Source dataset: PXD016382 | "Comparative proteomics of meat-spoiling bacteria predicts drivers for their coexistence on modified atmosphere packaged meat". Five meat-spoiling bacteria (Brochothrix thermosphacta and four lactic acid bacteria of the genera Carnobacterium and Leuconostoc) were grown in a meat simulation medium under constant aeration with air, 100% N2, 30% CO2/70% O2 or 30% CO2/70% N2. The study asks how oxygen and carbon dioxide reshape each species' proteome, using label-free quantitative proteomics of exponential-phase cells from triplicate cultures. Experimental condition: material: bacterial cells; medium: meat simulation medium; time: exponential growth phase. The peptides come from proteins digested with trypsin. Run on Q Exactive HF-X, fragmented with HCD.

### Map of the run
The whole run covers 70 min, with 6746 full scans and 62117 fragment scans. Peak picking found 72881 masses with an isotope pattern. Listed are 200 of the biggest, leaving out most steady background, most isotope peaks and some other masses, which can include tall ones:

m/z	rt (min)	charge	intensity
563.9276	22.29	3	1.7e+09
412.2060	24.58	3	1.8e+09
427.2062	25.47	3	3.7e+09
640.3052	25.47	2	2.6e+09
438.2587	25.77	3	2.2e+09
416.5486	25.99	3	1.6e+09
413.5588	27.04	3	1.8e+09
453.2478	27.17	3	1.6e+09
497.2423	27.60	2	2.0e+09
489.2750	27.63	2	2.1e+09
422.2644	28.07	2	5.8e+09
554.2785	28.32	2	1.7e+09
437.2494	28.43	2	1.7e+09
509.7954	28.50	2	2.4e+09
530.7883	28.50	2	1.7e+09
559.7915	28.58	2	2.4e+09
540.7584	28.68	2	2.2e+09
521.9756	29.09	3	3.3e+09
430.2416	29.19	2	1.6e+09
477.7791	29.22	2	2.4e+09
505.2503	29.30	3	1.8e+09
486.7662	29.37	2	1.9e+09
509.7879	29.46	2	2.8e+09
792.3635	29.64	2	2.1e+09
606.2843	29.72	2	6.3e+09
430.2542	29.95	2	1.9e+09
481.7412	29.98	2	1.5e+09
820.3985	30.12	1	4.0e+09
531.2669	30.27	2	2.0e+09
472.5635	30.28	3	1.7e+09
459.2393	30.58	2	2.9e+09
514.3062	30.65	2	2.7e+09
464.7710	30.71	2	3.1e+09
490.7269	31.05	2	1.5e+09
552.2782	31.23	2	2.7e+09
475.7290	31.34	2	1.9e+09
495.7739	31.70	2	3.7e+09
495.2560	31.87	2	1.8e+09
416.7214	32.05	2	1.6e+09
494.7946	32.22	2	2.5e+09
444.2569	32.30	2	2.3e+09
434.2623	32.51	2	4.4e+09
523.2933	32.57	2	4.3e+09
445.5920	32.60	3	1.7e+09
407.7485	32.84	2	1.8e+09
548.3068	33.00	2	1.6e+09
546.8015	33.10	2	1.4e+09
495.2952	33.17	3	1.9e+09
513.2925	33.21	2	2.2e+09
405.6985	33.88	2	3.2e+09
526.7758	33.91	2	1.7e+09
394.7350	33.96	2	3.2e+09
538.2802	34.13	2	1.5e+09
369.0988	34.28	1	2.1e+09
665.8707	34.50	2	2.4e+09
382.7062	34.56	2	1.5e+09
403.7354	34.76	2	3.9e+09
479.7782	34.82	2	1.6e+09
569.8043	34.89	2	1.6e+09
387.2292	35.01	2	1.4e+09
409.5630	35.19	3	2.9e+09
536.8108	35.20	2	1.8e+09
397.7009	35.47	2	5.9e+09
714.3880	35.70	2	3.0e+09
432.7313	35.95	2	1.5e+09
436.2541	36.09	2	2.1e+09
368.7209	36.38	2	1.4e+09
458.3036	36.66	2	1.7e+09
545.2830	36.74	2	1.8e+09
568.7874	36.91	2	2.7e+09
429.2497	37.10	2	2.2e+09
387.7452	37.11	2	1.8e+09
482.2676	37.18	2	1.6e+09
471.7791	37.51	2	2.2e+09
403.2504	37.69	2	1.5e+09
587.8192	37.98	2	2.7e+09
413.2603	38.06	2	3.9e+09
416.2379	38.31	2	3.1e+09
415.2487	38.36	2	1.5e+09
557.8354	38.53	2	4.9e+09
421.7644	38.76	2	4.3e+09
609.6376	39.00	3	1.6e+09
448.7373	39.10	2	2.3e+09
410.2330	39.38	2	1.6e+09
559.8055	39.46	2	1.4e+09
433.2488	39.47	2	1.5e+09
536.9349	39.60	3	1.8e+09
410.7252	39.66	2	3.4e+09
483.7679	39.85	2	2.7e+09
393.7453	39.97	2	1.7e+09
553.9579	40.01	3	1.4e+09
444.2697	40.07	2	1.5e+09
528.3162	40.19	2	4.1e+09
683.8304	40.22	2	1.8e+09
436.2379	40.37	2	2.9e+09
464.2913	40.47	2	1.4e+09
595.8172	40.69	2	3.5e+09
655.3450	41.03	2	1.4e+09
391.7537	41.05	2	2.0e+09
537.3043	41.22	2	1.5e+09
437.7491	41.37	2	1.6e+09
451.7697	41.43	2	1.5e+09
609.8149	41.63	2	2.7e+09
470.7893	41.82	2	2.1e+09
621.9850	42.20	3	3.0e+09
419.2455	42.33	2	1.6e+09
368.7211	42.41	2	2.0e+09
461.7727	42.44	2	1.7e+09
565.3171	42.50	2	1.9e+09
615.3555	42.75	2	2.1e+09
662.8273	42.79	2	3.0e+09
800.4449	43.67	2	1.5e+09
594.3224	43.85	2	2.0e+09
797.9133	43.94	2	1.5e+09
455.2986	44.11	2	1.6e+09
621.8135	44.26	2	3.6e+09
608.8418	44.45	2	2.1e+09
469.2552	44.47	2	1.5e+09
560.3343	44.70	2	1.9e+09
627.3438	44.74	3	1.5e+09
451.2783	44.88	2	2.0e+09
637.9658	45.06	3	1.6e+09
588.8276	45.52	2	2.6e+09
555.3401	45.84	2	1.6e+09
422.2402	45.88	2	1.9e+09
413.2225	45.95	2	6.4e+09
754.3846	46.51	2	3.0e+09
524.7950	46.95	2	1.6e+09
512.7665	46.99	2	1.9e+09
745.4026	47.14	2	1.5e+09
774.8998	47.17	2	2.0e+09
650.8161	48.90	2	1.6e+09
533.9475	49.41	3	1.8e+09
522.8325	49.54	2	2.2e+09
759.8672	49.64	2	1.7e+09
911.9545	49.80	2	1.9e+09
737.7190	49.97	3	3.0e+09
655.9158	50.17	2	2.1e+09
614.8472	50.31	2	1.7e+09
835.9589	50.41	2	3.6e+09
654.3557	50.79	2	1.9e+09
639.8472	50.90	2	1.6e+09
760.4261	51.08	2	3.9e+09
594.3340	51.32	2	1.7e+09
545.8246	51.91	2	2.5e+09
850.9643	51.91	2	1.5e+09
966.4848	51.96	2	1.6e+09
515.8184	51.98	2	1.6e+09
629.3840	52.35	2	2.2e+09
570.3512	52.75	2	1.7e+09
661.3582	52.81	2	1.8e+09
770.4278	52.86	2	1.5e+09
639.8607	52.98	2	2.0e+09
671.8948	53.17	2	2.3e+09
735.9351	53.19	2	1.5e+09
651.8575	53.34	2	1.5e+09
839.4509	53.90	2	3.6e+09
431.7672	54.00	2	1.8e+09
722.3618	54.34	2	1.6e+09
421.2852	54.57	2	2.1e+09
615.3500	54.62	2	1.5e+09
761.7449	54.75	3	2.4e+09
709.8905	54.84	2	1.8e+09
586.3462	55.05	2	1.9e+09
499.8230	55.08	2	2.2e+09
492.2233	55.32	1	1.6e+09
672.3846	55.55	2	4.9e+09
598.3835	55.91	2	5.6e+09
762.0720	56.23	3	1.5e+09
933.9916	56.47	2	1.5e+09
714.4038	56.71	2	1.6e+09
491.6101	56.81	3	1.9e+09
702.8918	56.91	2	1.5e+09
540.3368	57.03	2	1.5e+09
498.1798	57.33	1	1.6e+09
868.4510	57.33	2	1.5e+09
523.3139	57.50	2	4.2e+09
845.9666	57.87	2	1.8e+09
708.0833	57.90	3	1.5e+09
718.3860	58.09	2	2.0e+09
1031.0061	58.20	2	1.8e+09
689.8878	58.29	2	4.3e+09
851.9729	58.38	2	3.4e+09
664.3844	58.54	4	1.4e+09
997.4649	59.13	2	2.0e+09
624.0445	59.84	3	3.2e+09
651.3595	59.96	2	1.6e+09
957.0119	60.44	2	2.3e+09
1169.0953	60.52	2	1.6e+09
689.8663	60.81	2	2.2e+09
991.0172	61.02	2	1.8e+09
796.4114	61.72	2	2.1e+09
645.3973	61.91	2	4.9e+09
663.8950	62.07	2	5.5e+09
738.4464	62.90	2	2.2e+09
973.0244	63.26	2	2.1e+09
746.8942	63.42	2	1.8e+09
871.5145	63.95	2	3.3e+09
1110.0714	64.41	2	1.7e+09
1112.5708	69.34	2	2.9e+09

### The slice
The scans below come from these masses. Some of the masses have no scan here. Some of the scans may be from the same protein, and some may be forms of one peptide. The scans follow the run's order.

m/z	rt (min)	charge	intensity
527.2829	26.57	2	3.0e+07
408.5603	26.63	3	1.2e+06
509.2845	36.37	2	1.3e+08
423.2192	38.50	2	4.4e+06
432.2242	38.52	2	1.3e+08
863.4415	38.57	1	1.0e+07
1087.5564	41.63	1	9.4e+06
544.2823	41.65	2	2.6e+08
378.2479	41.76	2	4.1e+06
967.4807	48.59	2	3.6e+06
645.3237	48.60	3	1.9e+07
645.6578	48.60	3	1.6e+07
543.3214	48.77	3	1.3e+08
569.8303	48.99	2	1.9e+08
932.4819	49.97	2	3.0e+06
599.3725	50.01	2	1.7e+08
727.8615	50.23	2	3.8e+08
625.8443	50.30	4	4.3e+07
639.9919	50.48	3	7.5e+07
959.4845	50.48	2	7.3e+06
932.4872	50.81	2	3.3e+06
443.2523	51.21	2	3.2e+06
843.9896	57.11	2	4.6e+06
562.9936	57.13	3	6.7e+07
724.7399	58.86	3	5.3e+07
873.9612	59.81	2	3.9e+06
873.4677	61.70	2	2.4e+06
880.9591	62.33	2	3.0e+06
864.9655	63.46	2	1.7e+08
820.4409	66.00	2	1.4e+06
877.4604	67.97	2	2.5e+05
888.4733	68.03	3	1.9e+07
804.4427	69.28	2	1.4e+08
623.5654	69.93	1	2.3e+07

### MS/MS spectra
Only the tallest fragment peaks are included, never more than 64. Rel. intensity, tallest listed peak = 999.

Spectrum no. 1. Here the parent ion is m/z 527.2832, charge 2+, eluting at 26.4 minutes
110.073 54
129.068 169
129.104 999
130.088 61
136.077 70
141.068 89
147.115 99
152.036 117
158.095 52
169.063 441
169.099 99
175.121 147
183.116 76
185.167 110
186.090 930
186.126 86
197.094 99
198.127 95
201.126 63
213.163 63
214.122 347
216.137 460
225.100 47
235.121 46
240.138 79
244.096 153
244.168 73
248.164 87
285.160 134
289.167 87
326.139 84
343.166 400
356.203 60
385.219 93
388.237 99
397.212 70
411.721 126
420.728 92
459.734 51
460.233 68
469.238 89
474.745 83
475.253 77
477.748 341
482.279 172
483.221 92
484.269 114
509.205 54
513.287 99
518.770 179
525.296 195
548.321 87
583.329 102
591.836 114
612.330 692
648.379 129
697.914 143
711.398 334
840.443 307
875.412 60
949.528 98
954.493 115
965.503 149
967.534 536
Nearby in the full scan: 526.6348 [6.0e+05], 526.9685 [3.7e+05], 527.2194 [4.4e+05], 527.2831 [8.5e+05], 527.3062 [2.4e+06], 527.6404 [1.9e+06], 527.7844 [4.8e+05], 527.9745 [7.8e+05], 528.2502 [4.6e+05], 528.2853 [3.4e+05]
Assignments:
110.07  immonium H
158.10  y1-NH3
175.12  y1
186.13  a2
197.09  b2-NH3
214.12  b2
289.17  y2
326.14  b3-NH3
343.17  b3
356.20  y6^2
388.24  y3
411.72  y7-H2O^2
420.73  y7^2
469.24  y8-NH3^2
477.75  y8^2
518.77  prec-NH3^2
525.30  y4
612.33  y5
711.40  y6
840.44  y7
954.49  y8
Interpretation: VNEVSHVNR
Confidence in the match: 0.99
From: GMP synthase [glutamine-hydrolyzing] (guaA, A0A5F0MV55)

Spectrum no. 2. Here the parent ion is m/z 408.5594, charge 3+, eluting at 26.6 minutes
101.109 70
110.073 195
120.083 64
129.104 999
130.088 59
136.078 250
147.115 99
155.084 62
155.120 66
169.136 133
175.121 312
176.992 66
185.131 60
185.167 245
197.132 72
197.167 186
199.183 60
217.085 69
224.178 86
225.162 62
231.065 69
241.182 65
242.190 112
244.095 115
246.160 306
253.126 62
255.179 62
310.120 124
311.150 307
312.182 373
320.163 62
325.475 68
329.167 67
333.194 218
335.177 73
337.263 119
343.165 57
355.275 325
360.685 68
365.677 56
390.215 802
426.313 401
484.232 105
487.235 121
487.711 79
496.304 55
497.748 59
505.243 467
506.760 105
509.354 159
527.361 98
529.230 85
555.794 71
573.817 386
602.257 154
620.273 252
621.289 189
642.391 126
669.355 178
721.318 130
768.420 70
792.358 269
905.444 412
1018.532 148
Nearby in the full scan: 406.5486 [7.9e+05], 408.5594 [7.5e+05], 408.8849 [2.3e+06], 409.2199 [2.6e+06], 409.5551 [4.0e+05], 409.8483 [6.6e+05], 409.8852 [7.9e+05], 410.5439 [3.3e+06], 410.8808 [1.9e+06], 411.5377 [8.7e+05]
Assignments:
110.07  immonium H
175.12  y1
185.17  a2
335.18  y5^2
497.75  y8-NH3^2
555.79  y9^2
669.36  y5
768.42  y6
Interpretation: IVNEVSH[Carbamidomethyl]VNR
Confidence in the match: 0.35
From: GMP synthase [glutamine-hydrolyzing] (guaA, A0A5F0MV55), if the peptide is right

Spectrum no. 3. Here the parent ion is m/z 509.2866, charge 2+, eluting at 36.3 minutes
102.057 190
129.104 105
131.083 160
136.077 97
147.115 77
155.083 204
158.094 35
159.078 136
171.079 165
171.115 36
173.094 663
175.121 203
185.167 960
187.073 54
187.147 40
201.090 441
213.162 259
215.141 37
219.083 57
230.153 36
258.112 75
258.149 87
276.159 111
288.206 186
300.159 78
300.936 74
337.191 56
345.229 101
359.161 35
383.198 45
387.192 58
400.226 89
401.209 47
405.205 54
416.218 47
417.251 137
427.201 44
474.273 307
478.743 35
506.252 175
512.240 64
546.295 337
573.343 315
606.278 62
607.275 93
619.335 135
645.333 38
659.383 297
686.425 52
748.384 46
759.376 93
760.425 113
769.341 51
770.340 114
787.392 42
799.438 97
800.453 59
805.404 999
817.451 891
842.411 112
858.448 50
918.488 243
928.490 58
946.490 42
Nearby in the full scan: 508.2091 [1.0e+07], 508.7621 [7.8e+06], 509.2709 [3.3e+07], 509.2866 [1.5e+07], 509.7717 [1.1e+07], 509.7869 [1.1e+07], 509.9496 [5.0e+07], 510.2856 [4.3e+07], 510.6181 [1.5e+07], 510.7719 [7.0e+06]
Assignments:
102.06  immonium E
129.10  y1-H2O
147.12  y1
185.17  a2
213.16  b2
258.15  y2-H2O
276.16  y2
300.16  internal-LGE
387.19  y3-H2O
401.21  internal-GEIT
405.21  y3
506.25  y4
619.34  y5
748.38  y6
787.39  y7-H2O
805.40  y7
918.49  y8
Interpretation: VLGEITEEK
Confidence in the match: 0.50
Other possibilities: VLGELTEEK - 0.50
I/L variants: identical fragment masses.
From: GMP synthase [glutamine-hydrolyzing] (guaA, A0A5F0MV55)
Likely co-fragmented peptide: TKGEPGTGNIVEAVR, 3+, precursor 509.95. Ions: y1 175.12, b2 230.15, y3 345.23, b4 416.22, y4 474.27, y5 573.34, y6 686.43, b9 842.41

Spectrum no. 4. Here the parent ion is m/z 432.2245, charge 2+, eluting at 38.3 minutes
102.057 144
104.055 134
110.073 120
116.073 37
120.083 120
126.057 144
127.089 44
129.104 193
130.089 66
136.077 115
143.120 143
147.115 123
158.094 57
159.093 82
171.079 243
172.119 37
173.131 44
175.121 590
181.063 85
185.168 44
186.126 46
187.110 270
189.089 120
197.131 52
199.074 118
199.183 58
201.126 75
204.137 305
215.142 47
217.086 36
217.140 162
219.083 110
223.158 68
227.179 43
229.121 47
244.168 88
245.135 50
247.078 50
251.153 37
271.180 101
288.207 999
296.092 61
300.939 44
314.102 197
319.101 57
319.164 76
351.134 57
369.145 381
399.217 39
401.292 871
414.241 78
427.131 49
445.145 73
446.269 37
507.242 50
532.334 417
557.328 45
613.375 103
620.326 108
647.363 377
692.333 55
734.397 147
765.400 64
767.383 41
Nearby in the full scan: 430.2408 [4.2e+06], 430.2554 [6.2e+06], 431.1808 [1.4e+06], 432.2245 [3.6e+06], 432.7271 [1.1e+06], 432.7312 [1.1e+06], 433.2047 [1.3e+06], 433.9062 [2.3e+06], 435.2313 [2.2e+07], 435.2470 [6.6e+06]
Assignments:
102.06  a1
104.06  immonium M
158.09  y1-NH3
175.12  y1
189.09  a2
199.07  b2-H2O
199.18  internal-IL-CO
217.09  b2
217.14  internal-MI-CO
219.08  internal-DM-CO
227.18  internal-IL
245.14  internal-MI
247.08  internal-DM
271.18  y2-NH3
288.21  y2
314.10  b3-H2O
401.29  y3
445.15  b4-H2O
532.33  y4
647.36  y5
734.40  y6
Interpretation: ESDMILR
Confidence in the match: 0.99
From: GMP synthase [glutamine-hydrolyzing] (guaA, A0A5F0MV55)

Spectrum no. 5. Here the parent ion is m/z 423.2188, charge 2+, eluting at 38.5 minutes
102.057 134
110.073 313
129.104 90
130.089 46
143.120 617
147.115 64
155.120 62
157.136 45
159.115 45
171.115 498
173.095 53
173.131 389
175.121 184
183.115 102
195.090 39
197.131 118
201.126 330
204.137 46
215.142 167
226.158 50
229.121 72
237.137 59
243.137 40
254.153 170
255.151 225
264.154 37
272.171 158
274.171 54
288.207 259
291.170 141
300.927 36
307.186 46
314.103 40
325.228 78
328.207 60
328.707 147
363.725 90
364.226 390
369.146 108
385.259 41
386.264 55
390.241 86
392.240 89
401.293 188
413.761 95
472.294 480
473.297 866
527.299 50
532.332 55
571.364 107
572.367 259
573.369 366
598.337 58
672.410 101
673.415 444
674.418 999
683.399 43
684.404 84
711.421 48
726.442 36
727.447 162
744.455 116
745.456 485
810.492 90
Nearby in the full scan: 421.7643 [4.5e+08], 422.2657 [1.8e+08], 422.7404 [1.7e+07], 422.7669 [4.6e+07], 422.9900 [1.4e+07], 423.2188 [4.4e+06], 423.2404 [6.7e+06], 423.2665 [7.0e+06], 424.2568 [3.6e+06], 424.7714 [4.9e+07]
Assignments:
102.06  immonium E
175.12  y1
288.21  y2
314.10  b3
401.29  y3
532.33  y4
Interpretation: [Glu->pyro-Glu]-ESDMILR
Confidence in the match: 0.30
From: GMP synthase [glutamine-hydrolyzing] (guaA, A0A5F0MV55), if the peptide is right

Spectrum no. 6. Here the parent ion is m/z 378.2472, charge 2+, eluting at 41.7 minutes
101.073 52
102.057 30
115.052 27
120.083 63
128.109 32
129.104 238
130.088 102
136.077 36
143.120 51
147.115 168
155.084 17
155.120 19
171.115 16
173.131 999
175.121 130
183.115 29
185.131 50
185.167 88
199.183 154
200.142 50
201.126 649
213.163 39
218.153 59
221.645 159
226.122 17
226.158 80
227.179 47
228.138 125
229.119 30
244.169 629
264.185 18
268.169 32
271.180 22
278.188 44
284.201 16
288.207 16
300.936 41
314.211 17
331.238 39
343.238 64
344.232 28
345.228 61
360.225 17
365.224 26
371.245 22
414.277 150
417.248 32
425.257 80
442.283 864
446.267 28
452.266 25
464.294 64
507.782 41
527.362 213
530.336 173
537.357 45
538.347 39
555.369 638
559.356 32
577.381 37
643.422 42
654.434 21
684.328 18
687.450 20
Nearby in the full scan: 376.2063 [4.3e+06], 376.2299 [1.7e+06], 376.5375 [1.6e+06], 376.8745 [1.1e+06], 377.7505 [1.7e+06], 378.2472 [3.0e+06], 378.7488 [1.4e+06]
Assignments:
143.12  internal-GI-CO
155.08  internal-PG
171.12  internal-GI
173.13  a2
175.12  y1
183.12  b2-H2O
185.17  internal-VL-CO
201.13  b2
213.16  internal-VL
221.65  y4^2
268.17  internal-LPG
271.18  y2-NH3
278.19  y5^2
288.21  y2
314.21  b3
345.23  y3
425.26  y4-NH3
442.28  y4
538.35  y5-NH3
555.37  y5
654.43  y6
Interpretation: TVLPGIR
Confidence in the match: 0.99
From: GMP synthase [glutamine-hydrolyzing] (guaA, A0A5F0MV55)

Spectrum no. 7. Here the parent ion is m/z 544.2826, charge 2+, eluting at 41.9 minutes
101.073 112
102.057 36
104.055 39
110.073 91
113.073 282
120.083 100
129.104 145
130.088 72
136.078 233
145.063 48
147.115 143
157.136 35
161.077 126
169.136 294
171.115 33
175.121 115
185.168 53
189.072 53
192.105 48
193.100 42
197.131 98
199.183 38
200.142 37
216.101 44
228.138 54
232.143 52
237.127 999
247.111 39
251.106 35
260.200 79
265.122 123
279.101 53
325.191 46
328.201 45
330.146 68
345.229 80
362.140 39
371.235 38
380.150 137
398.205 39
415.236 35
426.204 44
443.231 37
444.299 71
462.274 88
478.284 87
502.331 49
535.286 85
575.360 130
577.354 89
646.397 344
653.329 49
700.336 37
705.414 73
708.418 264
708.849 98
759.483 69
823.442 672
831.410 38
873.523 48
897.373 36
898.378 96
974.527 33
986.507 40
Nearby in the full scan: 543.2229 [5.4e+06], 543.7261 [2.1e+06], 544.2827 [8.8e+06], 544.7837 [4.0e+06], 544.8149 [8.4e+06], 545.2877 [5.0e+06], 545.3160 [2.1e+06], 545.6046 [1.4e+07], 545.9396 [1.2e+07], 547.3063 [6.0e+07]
Assignments:
136.08  immonium Y
171.12  internal-GI
175.12  y1
237.13  a2
247.11  b2-H2O
251.11  internal-YD-CO
265.12  b2
279.10  internal-YD
328.20  y3-NH3
345.23  y3
362.14  b3-H2O
371.24  internal-TVGI
380.15  b3
444.30  y4
708.42  y6
823.44  y7
986.51  y8
Interpretation: TYDYTVGIR
Confidence in the match: 0.99
From: GMP synthase [glutamine-hydrolyzing] (guaA, A0A5F0MV55)

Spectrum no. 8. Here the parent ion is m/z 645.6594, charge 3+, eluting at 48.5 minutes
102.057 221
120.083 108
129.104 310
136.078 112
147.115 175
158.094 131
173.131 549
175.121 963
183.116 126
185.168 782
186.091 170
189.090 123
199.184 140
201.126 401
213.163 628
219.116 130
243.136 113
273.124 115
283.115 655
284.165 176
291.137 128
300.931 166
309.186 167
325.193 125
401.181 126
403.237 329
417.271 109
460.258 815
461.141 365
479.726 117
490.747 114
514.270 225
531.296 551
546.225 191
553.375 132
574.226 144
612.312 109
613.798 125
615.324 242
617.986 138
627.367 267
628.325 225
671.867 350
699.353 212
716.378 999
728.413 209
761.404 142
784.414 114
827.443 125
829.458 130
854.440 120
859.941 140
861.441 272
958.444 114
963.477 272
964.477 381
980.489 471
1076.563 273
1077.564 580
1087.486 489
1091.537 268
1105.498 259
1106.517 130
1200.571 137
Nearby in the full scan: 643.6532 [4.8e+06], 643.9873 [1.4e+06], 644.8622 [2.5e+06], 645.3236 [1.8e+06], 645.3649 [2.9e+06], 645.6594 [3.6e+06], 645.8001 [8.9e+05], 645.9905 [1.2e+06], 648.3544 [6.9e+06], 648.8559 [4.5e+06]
Assignments:
102.06  a1
158.09  y1-NH3
175.12  y1
186.09  internal-AN
189.09  a2
243.14  internal-EI
273.12  y2-NH3
401.18  internal-RDE
403.24  y3
460.26  y4
461.14  b4-H2O
479.73  b8-H2O^2
514.27  y5-NH3
531.30  y5
574.23  b5-H2O
615.32  y11^2
671.87  y12^2
699.35  y7-NH3
716.38  y7
728.41  y13^2
829.46  y8
958.44  b8-H2O
1087.49  b9-H2O
1105.50  b9
1200.57  b10-H2O
Interpretation: ESDM[Oxidation]ILRDEIANAGLDR isolated at M+1
Confidence in the match: 0.99
From: GMP synthase [glutamine-hydrolyzing] (guaA, A0A5F0MV55)

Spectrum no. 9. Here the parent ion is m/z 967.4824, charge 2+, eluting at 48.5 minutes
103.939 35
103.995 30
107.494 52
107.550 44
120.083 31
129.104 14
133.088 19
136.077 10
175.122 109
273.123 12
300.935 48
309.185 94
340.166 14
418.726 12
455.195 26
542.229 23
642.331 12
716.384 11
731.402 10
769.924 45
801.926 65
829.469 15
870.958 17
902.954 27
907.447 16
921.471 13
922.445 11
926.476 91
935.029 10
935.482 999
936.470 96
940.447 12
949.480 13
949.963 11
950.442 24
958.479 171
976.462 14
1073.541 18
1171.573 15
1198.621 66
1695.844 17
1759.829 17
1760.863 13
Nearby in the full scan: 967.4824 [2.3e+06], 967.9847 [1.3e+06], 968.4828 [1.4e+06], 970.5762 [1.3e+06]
Assignments:
175.12  y1
273.12  y2-NH3
716.38  y7
769.92  y14-CH4SO^2
801.93  y14^2
829.47  y8
870.96  y16-CH4SO^2
902.95  y16^2
935.48  prec-CH4SO^2
958.48  prec-H2O^2
976.46  b8
1073.54  y10
1695.84  b16-CH4SO
1759.83  b16
Interpretation: ESDM[Oxidation]ILRDEIANAGLDR
Confidence in the match: 0.90
From: GMP synthase [glutamine-hydrolyzing] (guaA, A0A5F0MV55)

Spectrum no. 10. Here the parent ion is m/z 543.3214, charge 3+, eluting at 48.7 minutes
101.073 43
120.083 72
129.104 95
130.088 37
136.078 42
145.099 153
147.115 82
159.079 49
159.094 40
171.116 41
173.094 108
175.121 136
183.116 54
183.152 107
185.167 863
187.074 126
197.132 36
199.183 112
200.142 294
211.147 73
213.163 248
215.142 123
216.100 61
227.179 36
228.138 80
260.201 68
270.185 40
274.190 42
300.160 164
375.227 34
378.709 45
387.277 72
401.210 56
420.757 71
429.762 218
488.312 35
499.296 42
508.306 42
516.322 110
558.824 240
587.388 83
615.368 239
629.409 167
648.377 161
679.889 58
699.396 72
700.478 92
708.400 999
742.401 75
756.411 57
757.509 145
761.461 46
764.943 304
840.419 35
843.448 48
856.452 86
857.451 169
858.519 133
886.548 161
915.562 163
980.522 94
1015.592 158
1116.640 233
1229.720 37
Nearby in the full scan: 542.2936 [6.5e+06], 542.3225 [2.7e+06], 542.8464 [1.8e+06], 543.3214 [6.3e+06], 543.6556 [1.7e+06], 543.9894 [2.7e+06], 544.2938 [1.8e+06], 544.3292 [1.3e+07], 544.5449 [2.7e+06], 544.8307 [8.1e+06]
Assignments:
159.08  internal-GE-CO
171.12  internal-LG
175.12  y1
185.17  a2
187.07  internal-GE
197.13  internal-IT-H2O
213.16  b2
215.14  internal-IT
270.19  b3
274.19  y2
300.16  internal-LGE
387.28  y3
401.21  internal-GEIT
499.30  y4-NH3
516.32  y4
558.82  y9^2
615.37  y10^2
629.41  y5
679.89  y11^2
699.40  y12-H2O^2
708.40  y12^2
757.51  y6
764.94  y13^2
886.55  y7
1015.59  y8
1116.64  y9
1229.72  y10
Interpretation: VLGEITEEKLEIVR
Confidence in the match: 0.50
Other possibilities: VLGELTEEKLEIVR - 0.50
I/L variants: identical fragment masses.
From: GMP synthase [glutamine-hydrolyzing] (guaA, A0A5F0MV55)

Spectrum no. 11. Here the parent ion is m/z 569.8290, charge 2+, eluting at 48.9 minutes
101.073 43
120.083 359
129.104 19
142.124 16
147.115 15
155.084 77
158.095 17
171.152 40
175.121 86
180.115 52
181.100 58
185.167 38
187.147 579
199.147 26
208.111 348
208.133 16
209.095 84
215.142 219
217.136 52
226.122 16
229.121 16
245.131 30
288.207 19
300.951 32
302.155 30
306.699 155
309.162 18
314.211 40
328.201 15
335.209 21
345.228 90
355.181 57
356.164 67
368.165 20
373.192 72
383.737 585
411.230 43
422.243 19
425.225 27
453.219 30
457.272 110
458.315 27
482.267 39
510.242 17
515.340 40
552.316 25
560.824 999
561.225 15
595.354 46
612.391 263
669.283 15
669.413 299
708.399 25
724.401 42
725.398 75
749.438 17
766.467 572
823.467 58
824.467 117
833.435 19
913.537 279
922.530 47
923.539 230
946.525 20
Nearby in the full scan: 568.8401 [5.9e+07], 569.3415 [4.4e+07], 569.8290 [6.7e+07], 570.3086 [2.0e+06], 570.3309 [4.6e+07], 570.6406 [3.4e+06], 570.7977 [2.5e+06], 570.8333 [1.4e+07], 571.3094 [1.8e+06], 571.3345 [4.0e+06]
Assignments:
101.07  a1
120.08  immonium F
155.08  internal-PG
158.10  y1-NH3
175.12  y1
208.11  b2-H2O
209.10  b2-NH3
217.14  internal-PF-CO
226.12  b2
245.13  internal-PF
288.21  y2
302.16  internal-FPG
306.70  y6^2
309.16  internal-PGPG
328.20  y3-NH3
335.21  y7^2
345.23  y3
355.18  b3-H2O
356.16  b3-NH3
373.19  b3
383.74  y8^2
422.24  internal-PGPGL
453.22  b4-NH3
457.27  y9^2
458.32  y4
510.24  b5-NH3
515.34  y5
560.82  prec-H2O^2
612.39  y6
669.41  y7
749.44  y8-NH3
766.47  y8
833.44  b9-H2O
913.54  y9
946.53  b10-H2O
Interpretation: QPFPGPGLGIR
Confidence in the match: 0.99
From: GMP synthase [glutamine-hydrolyzing] (guaA, A0A5F0MV55)
Likely co-fragmented peptide: TIVVEIATYK, 2+, precursor 568.84. Ions: y1 147.12, b2 215.14, b3 314.21, y3 411.23, y4 482.27, y5 595.35, y6 724.40, y7 823.47, y8 922.53

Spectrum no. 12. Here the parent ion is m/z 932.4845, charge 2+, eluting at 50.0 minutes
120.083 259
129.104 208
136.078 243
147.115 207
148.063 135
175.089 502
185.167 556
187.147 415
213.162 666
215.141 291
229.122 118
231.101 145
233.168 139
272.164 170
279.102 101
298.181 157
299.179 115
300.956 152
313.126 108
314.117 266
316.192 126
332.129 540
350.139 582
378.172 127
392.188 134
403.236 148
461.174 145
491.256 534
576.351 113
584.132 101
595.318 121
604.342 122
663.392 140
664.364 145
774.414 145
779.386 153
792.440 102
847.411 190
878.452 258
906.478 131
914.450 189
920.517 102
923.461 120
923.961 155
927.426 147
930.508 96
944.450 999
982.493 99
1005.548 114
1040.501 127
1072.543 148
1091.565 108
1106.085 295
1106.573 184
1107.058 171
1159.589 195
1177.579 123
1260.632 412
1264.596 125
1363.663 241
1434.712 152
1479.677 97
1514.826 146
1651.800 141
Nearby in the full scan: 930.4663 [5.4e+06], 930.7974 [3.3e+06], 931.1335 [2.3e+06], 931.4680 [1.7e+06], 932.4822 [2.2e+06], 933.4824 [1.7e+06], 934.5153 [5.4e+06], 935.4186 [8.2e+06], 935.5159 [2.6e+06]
Assignments:
136.08  immonium Y
148.06  y1
185.17  a2
187.15  internal-IT-CO
213.16  b2
215.14  internal-IT
229.12  internal-DI
272.16  internal-ATV
279.10  internal-YD
332.13  y2-H2O
350.14  y2
378.17  internal-VYD
392.19  internal-YDI
461.17  y3-H2O
491.26  b4
595.32  internal-PPATVE
604.34  b5
774.41  b7-H2O
920.52  b8
923.96  prec-NH3^2
944.45  y8
1072.54  y9
1159.59  y10
1260.63  y11
1514.83  b14
1651.80  y14
Interpretation: IVYDITSKPPATVEW[Oxidation]E
Confidence in the match: 0.40
From: GMP synthase [glutamine-hydrolyzing] (guaA, A0A5F0MV55), if the peptide is right

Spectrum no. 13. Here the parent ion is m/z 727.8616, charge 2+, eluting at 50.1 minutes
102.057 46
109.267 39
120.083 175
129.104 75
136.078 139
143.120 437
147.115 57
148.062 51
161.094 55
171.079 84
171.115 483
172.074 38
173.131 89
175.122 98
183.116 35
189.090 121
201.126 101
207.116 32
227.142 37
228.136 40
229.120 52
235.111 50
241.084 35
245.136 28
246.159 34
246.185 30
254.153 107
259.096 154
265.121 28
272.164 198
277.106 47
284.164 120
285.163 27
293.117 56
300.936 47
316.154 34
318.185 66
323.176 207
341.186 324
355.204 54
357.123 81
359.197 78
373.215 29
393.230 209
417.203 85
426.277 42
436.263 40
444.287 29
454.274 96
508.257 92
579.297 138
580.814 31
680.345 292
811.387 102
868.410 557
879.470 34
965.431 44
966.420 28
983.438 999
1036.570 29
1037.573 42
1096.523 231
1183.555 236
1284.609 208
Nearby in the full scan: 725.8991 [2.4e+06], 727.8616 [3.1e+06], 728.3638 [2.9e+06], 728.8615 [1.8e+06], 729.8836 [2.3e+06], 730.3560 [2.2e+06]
Assignments:
120.08  immonium F
143.12  a2
161.09  internal-TS-CO
171.08  internal-TS-H2O
171.12  b2
173.13  internal-VT-CO
175.12  y1
183.12  internal-VT-H2O
189.09  internal-TS
201.13  internal-VT
229.12  internal-ID
246.16  y2
254.15  b3-H2O
272.16  b3
316.15  internal-SID
341.19  b4-H2O
359.20  b4
393.23  y3
417.20  internal-TSID
454.27  b5-H2O
508.26  y4
579.30  y5
680.35  y6
811.39  y7
868.41  y8
965.43  y9-H2O
966.42  y9-NH3
983.44  y9
1096.52  y10
1183.56  y11
1284.61  y12
Interpretation: AVTSIDGMTADFAR
Confidence in the match: 0.99
From: GMP synthase [glutamine-hydrolyzing] (guaA, A0A5F0MV55)

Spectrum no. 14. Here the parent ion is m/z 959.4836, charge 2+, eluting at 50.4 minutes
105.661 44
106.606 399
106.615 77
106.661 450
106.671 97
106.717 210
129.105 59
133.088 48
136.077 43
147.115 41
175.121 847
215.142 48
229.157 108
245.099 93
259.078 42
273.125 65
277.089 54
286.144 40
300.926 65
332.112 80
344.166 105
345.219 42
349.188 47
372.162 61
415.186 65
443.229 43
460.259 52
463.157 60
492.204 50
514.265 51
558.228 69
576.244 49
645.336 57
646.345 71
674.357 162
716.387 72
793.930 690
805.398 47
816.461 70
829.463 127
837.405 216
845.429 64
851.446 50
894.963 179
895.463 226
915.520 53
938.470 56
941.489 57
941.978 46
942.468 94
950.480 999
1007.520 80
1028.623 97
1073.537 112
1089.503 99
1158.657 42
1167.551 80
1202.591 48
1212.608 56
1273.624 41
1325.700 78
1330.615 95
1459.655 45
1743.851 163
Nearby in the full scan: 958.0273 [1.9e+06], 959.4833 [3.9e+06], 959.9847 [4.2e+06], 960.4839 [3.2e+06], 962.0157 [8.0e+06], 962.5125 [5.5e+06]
Against scan 9, the neutral mass is about 16.00 Da lighter. Shared peaks include scan 9's y1, y7, y8 and y10. Shifted by that mass, divided by the ion's charge: scan 9's b16 to 1743.85, y14^2 to 793.93, y16^2 to 894.96.
Assignments:
175.12  y1
273.13  y2-NH3
286.14  internal-GLD
332.11  b3
443.23  y4-NH3
460.26  y4
463.16  b4
514.27  y5-NH3
558.23  b5-H2O
576.24  b5
645.34  y6
716.39  y7
793.93  y14^2
829.46  y8
845.43  b7
851.45  y15^2
894.96  y16^2
895.46  y16^2 M+1
941.49  y9-NH3
950.48  prec-H2O^2
1073.54  y10
1089.50  b9
1202.59  b10
1212.61  y11-NH3
1273.62  b11
1325.70  y12-NH3
1743.85  b16
Interpretation: ESDMILRDEIANAGLDR
Confidence in the match: 0.99
From: GMP synthase [glutamine-hydrolyzing] (guaA, A0A5F0MV55)

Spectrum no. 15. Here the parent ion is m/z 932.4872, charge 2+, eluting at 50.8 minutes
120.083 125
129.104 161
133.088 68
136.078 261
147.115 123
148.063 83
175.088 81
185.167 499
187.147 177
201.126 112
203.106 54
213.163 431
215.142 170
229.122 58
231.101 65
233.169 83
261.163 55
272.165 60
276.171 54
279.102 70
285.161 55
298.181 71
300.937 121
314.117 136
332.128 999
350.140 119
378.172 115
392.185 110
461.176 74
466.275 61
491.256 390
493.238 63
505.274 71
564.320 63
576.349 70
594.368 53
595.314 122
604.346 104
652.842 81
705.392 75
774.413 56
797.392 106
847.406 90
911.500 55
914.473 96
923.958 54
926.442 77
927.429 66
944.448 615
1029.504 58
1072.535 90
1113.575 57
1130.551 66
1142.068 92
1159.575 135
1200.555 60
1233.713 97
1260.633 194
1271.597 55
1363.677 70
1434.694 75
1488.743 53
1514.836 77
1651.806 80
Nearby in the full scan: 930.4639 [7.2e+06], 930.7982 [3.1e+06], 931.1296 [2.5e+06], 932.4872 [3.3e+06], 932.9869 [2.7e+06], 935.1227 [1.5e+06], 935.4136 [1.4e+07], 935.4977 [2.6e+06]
Assignments:
136.08  immonium Y
148.06  y1
185.17  a2
187.15  internal-IT-CO
201.13  internal-TV
213.16  b2
215.14  internal-IT
229.12  internal-DI
272.17  internal-ATV
279.10  internal-YD
332.13  y2-H2O
350.14  y2
378.17  internal-VYD
392.19  internal-YDI
461.18  y3-H2O
466.28  internal-PPATV
491.26  b4
493.24  internal-YDIT
576.35  a5
595.31  internal-PPATVE
604.35  b5
705.39  b6
774.41  b7-H2O
926.44  y8-H2O
944.45  y8
1072.54  y9
1159.58  y10
1260.63  y11
1488.74  y13
1514.84  b14
1651.81  y14
Interpretation: IVYDITSKPPATVEW[Oxidation]E
Confidence in the match: 0.90
From: GMP synthase [glutamine-hydrolyzing] (guaA, A0A5F0MV55)

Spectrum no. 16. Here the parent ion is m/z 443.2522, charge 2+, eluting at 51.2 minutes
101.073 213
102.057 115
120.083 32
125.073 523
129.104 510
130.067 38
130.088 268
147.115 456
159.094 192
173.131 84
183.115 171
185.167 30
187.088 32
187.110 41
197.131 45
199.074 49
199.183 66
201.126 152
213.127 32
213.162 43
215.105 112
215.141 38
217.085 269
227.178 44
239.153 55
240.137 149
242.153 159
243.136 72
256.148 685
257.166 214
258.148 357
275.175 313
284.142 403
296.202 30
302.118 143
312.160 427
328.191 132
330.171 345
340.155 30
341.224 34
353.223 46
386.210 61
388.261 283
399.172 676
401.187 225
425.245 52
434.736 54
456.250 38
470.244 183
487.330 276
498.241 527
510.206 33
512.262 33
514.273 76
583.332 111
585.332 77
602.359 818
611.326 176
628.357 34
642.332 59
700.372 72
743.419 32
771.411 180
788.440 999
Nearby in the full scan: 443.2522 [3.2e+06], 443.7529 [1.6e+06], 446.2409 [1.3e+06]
Assignments:
101.07  immonium Q
129.10  y1-H2O
130.09  y1-NH3
147.12  y1
159.09  immonium W
185.17  internal-VL-CO
187.11  internal-DV-CO
213.16  internal-VL
215.11  internal-DV
242.15  internal-LQ
256.15  a2
257.17  y2-H2O
258.15  y2-NH3
275.18  y2
284.14  b2
302.12  internal-WD
328.19  internal-DVL
341.22  internal-VLQ
386.21  y6-NH3^2
388.26  y3
399.17  b3
401.19  internal-WDV
434.74  prec-NH3^2
456.25  internal-DVLQ
470.24  a4
487.33  y4
498.24  b4
514.27  internal-WDVL
583.33  a5
585.33  y5-NH3
602.36  y5
611.33  b5
771.41  y6-NH3
788.44  y6
Interpretation: PWDVLQK
Confidence in the match: 0.99
From: GMP synthase [glutamine-hydrolyzing] (guaA, A0A5F0MV55)

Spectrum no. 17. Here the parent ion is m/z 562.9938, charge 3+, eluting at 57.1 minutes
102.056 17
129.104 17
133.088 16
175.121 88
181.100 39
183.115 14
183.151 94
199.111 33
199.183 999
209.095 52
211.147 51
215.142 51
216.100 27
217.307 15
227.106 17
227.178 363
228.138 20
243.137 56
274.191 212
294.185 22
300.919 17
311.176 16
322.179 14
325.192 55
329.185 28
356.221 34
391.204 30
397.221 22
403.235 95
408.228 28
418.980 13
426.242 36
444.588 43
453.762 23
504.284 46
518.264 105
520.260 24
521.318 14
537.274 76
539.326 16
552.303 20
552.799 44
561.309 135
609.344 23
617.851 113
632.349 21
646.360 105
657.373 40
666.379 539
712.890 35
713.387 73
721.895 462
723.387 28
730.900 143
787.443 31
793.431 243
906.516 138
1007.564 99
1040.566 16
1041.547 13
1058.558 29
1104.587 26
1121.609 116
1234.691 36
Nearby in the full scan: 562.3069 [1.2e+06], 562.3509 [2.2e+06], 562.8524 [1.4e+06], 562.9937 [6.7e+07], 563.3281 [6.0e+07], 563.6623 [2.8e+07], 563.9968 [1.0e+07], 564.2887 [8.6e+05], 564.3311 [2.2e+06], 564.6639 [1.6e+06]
Assignments:
102.06  immonium E
175.12  y1
183.15  internal-PL-CO
199.11  internal-EP-CO
199.18  a2
209.10  internal-EP-H2O
211.15  internal-PL
215.14  internal-TL
216.10  internal-NT
227.11  internal-EP
227.18  b2
228.14  internal-LN
243.14  internal-IE
274.19  y2
311.18  internal-LNT-H2O
325.19  internal-PLN
329.19  internal-LNT
356.22  b3
391.20  internal-FKD
397.22  y6^2
403.24  y3
426.24  internal-PLNT
444.59  y11^3
453.76  y7^2
504.28  y8^2
518.26  y4
539.33  internal-PLNTL
552.30  y9-H2O^2
552.80  y9-NH3^2
561.31  y9^2
609.34  y10-NH3^2
617.85  y10^2
646.36  y5
657.37  y11-H2O^2
666.38  y11^2
721.90  y12-H2O^2
730.90  y12^2
787.44  y13^2
793.43  y6
906.52  y7
1007.56  y8
1104.59  y9-NH3
1121.61  y9
1234.69  y10
Interpretation: LIEPLNTLFKDEVR
Confidence in the match: 0.99
From: GMP synthase [glutamine-hydrolyzing] (guaA, A0A5F0MV55)

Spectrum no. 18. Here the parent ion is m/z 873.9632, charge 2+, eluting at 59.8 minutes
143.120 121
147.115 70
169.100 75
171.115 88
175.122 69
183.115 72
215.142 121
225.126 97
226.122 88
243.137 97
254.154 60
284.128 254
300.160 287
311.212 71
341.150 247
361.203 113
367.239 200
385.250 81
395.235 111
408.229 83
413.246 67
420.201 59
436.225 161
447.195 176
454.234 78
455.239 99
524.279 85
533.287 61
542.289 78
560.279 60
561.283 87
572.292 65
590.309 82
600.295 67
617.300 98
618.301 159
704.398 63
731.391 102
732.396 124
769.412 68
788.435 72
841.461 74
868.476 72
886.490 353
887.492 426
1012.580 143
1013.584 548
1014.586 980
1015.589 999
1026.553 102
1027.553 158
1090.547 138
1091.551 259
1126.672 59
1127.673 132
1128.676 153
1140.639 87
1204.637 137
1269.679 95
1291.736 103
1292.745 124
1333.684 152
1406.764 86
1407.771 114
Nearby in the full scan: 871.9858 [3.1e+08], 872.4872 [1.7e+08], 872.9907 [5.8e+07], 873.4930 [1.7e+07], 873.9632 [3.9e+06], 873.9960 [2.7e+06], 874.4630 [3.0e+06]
Assignments:
175.12  y1
215.14  a2
225.13  b2-H2O
243.14  b2
300.16  b3
361.20  y2
385.25  a4
395.24  b4-H2O
413.25  b4
524.28  b5-H2O
542.29  b5
868.48  y7-H2O
886.49  y7
887.49  y7 M+1
1026.55  y9-CH4SO
1027.55  y9-CH4SO M+1
1090.55  y9
1091.55  y9 M+1
Interpretation: ELGIELGM[Oxidation]PESLVWR isolated at M+2
Confidence in the match: 0.99
From: GMP synthase [glutamine-hydrolyzing] (guaA, A0A5F0MV55)

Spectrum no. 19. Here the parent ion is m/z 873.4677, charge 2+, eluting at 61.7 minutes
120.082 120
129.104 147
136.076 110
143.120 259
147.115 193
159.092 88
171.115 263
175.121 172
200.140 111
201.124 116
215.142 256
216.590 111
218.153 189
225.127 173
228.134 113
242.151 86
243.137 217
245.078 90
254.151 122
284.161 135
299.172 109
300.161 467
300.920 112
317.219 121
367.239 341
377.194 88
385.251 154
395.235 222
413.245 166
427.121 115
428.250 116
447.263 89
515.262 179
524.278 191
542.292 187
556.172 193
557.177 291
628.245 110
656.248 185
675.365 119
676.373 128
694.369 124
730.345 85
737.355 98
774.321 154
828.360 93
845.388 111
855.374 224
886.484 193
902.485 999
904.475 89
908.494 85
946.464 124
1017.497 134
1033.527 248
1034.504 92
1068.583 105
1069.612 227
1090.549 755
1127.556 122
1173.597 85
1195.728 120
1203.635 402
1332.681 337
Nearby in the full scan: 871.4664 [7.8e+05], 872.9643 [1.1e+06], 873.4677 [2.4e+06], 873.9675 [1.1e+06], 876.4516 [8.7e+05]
Assignments:
143.12  internal-LG-CO
159.09  immonium W
171.12  internal-LG
175.12  y1
201.12  internal-SL
215.14  a2
225.13  b2-H2O
243.14  b2
300.16  b3
377.19  y2
385.25  a4
395.24  b4-H2O
413.25  b4
524.28  b5-H2O
542.29  b5
902.49  y7
1033.53  y8
1090.55  y9
1203.64  y10
1332.68  y11
Interpretation: ELGIELGMPESLVW[Oxidation]R isolated at M+1
Confidence in the match: 0.95
From: GMP synthase [glutamine-hydrolyzing] (guaA, A0A5F0MV55)

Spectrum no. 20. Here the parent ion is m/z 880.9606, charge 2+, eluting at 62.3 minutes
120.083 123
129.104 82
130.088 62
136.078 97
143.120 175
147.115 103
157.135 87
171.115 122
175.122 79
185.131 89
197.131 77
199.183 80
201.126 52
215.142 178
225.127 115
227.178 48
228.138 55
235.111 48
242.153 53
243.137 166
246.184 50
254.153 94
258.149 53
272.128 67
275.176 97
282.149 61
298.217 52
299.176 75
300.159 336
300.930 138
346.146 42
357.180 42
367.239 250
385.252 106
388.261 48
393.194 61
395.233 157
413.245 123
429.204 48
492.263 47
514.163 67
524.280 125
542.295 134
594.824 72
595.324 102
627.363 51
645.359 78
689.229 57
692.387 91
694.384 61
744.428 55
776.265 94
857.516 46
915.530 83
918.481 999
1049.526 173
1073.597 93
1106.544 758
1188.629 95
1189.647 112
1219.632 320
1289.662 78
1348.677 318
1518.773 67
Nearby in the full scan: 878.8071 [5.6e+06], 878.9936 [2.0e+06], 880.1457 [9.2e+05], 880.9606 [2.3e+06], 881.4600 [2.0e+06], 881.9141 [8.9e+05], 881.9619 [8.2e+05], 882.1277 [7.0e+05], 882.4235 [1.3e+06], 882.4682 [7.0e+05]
Assignments:
143.12  internal-LG-CO
171.12  internal-LG
175.12  y1
201.13  internal-SL
215.14  a2
225.13  b2-H2O
243.14  b2
282.15  b3-H2O
300.16  b3
385.25  a4
393.19  y2
395.23  b4-H2O
413.25  b4
492.26  y3
524.28  b5-H2O
542.30  b5
692.39  y5
694.38  b7-H2O
918.48  y7
1049.53  y8
1106.54  y9
1219.63  y10
1348.68  y11
1518.77  y13
Interpretation: ELGIELGMPESLVW[Dioxidation]R
Confidence in the match: 0.90
From: GMP synthase [glutamine-hydrolyzing] (guaA, A0A5F0MV55)

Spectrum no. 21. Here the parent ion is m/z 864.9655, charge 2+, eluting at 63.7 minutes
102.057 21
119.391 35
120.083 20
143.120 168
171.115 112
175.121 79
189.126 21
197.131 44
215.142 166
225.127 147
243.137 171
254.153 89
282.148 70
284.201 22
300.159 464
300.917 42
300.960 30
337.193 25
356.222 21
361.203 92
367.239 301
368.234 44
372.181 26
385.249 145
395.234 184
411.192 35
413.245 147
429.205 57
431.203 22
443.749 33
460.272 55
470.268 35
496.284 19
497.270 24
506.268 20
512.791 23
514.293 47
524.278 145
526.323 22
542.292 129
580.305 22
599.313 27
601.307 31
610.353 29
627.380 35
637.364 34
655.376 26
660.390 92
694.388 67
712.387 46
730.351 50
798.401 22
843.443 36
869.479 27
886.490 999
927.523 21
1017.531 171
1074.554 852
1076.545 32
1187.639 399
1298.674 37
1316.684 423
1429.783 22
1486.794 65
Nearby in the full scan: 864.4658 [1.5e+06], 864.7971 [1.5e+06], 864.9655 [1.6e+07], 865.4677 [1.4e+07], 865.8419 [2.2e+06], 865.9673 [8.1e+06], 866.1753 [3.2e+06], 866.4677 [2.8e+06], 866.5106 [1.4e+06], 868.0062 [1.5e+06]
Compared with scan 20, the neutral mass is about 31.99 Da lighter. The peaks in common include that scan's b2, b3, b4, b5 and y1. Moved by the same mass: that scan's y2 to 361.20, y3 to 460.27, y5 to 660.39, y7 to 886.49, y8 to 1017.53.
Assignments:
102.06  a1
143.12  internal-LG-CO
171.12  internal-LG
175.12  y1
215.14  a2
225.13  b2-H2O
243.14  b2
282.15  b3-H2O
284.20  internal-LGI
300.16  b3
356.22  internal-IEL
361.20  y2
385.25  a4
395.23  b4-H2O
413.25  b4
431.20  internal-ELGM
443.75  y7^2
460.27  y3
514.29  a5
524.28  b5-H2O
542.29  b5
627.38  a6
637.36  b6-H2O
655.38  b6
660.39  y5
694.39  b7-H2O
843.44  b8
886.49  y7
1017.53  y8
1074.55  y9
1187.64  y10
1298.67  y11-H2O
1316.68  y11
1486.79  y13
Interpretation: ELGIELGMPESLVWR
Confidence in the match: 0.99
From: GMP synthase [glutamine-hydrolyzing] (guaA, A0A5F0MV55)

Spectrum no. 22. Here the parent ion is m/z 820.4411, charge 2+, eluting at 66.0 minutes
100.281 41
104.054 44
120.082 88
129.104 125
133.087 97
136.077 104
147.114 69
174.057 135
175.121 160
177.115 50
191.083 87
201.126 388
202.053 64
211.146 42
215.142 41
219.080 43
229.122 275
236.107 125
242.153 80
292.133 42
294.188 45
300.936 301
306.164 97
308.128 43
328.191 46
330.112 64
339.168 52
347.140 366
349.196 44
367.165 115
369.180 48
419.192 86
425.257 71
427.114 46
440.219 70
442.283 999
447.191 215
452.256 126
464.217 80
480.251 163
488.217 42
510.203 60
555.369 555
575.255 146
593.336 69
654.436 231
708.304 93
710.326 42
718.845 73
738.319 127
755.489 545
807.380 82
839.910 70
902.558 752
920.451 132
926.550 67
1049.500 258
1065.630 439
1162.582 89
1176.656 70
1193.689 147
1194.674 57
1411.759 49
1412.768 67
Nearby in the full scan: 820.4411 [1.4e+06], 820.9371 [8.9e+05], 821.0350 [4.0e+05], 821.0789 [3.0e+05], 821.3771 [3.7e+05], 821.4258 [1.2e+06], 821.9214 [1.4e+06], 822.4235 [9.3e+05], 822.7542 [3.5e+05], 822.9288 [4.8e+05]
Against scan 6, this peptide measures about 884.39 Da heavier. The peaks in common include that scan's y1, y4, y5 and y6.
Assignments:
120.08  immonium F
136.08  immonium Y
175.12  y1
201.13  a2
211.15  internal-LP
229.12  b2
292.13  internal-QY
347.14  internal-W[Dioxidation]Q
425.26  y4-NH3
442.28  y4
447.19  b3
510.20  internal-W[Dioxidation]QY
555.37  y5
575.26  b4
654.44  y6
710.33  a5
738.32  b5
755.49  y7
902.56  y8
1065.63  y9
1176.66  y10-NH3
1193.69  y10
1411.76  y11
1412.77  y11 M+1
Interpretation: DIW[Dioxidation]QYFTVLPGIR
Confidence in the match: 0.90
From: GMP synthase [glutamine-hydrolyzing] (guaA, A0A5F0MV55)

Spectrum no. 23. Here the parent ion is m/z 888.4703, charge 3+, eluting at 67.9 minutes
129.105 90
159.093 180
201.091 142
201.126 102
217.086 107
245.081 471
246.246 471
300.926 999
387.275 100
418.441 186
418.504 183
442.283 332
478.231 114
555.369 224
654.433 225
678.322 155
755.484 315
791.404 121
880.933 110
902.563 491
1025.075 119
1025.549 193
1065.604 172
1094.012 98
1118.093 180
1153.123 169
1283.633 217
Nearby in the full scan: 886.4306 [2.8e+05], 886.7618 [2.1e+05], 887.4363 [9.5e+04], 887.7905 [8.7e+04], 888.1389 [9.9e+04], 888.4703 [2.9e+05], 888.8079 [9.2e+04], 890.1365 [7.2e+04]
Assignments:
159.09  immonium W
201.13  internal-TV
217.09  a2
245.08  b2
442.28  y4
555.37  y5
654.43  y6
755.48  y7
880.93  b15^2
902.56  y8
1025.08  y17^2
1065.60  y9
1153.12  y20^2
1283.63  b12
Interpretation: DEIANAGLDRDIWQYFTVLPGIR isolated at M+1
Confidence in the match: 0.85
From: GMP synthase [glutamine-hydrolyzing] (guaA, A0A5F0MV55)

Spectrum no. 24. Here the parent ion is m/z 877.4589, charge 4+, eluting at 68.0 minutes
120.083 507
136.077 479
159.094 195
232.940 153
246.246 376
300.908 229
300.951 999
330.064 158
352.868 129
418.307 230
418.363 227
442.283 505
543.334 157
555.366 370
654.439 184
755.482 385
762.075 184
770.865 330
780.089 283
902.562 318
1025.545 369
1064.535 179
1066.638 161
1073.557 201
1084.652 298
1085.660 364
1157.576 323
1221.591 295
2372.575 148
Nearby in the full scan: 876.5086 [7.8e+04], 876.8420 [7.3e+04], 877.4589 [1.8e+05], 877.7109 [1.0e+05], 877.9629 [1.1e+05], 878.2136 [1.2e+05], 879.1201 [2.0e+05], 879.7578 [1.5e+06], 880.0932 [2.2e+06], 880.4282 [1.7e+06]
Against scan 6, the neutral mass is about 2751.33 Da heavier. Recurring here: that scan's y4, y5 and y6.
Assignments:
120.08  immonium F
136.08  immonium Y
159.09  immonium W
442.28  y4
555.37  y5
654.44  y6
755.48  y7
902.56  y8
1064.54  b19^2
1157.58  b20^2
1221.59  b21^2
Interpretation: ESDMILRDEIANAGLDRDIWQYFTVLPGIR
Confidence in the match: 0.90
From: GMP synthase [glutamine-hydrolyzing] (guaA, A0A5F0MV55)

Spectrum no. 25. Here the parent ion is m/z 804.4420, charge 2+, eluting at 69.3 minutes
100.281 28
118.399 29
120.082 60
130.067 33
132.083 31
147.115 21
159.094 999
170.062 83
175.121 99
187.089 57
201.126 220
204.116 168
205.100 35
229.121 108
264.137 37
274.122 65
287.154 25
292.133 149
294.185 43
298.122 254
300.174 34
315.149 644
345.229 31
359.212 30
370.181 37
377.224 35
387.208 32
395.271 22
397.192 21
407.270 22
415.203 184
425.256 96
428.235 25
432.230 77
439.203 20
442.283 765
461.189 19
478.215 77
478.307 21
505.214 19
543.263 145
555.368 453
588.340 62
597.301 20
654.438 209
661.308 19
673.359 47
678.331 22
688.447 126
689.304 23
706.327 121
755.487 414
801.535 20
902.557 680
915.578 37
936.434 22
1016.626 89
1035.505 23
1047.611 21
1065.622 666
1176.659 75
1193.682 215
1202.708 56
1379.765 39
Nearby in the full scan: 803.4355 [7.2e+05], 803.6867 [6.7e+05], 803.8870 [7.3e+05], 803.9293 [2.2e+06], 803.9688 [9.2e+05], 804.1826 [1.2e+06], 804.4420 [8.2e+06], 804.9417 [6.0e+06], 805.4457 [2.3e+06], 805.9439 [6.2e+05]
Against scan 22, the neutral mass is about 32.00 Da lighter. The peaks in common include scan 22's y1, y4, y5, y6, y7, y8, y9 and y10. Shifted by that mass: that scan's b3 to 415.20, b4 to 543.26, b5 to 706.33, y11 to 1379.77.
Assignments:
120.08  immonium F
159.09  immonium W
175.12  y1
201.13  a2
229.12  b2
264.14  internal-QY-CO
287.15  internal-WQ-CO
292.13  internal-QY
300.17  internal-IW
315.15  internal-WQ
345.23  y3
387.21  a3
397.19  b3-H2O
415.20  b3
425.26  y4-NH3
428.24  internal-IWQ
439.20  internal-QYF
442.28  y4
478.22  internal-WQY
543.26  b4
555.37  y5
588.34  y10-H2O^2
654.44  y6
678.33  a5
689.30  b5-NH3
706.33  b5
755.49  y7
902.56  y8
936.43  b7-H2O
1035.51  b8-H2O
1047.61  y9-H2O
1065.62  y9
1176.66  y10-NH3
1193.68  y10
1379.77  y11
Interpretation: DIWQYFTVLPGIR
Confidence in the match: 0.99
From: GMP synthase [glutamine-hydrolyzing] (guaA, A0A5F0MV55)

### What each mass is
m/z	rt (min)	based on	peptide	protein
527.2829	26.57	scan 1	VNEVSHVNR	guaA
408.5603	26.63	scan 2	IVNEVSH[Carbamidomethyl]VNR (only a guess)	guaA, if the peptide is right
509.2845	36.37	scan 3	VLGEITEEK (I or L uncertain)	guaA
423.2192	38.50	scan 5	[Glu->pyro-Glu]-ESDMILR (only a guess)	guaA, if the peptide is right
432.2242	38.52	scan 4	ESDMILR	guaA
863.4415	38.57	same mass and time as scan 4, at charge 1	ESDMILR	guaA
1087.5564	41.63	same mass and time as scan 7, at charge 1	TYDYTVGIR	guaA
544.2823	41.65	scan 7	TYDYTVGIR	guaA
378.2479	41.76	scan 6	TVLPGIR	guaA
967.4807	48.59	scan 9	ESDM[Oxidation]ILRDEIANAGLDR	guaA
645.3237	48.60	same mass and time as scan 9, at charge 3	ESDM[Oxidation]ILRDEIANAGLDR	guaA
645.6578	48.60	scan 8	ESDM[Oxidation]ILRDEIANAGLDR isolated at M+1	guaA
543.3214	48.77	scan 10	VLGEITEEKLEIVR (I or L uncertain)	guaA
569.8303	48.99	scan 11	QPFPGPGLGIR	guaA
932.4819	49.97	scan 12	IVYDITSKPPATVEW[Oxidation]E (only a guess)	guaA, if the peptide is right
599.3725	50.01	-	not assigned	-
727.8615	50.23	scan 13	AVTSIDGMTADFAR	guaA
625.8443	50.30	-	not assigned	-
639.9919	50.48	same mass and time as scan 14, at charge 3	ESDMILRDEIANAGLDR	guaA
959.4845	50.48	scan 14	ESDMILRDEIANAGLDR	guaA
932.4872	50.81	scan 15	IVYDITSKPPATVEW[Oxidation]E	guaA
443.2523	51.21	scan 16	PWDVLQK	guaA
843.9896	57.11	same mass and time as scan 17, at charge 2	LIEPLNTLFKDEVR	guaA
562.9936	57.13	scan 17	LIEPLNTLFKDEVR	guaA
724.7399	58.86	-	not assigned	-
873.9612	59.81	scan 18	ELGIELGM[Oxidation]PESLVWR isolated at M+2	guaA
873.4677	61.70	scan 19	ELGIELGMPESLVW[Oxidation]R isolated at M+1	guaA
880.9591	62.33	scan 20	ELGIELGMPESLVW[Dioxidation]R	guaA
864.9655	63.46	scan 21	ELGIELGMPESLVWR	guaA
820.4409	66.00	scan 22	DIW[Dioxidation]QYFTVLPGIR	guaA
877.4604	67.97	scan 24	ESDMILRDEIANAGLDRDIWQYFTVLPGIR	guaA
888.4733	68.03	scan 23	DEIANAGLDRDIWQYFTVLPGIR isolated at M+1	guaA
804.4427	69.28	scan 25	DIWQYFTVLPGIR	guaA
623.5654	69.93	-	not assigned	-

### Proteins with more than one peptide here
- Scans 1, 3, 4, 6, 7, 8, 9, 10, 11, 13, 14, 15, 16, 17, 18, 19, 20, 21, 22, 23, 24 and 25: 16 peptides of GMP synthase [glutamine-hydrolyzing] (guaA, A0A5F0MV55). These scans cover residues 359-442, 452-474, 476-482 and 488-512 of its 512 residues. Scans 2, 5 and 12 may belong here too.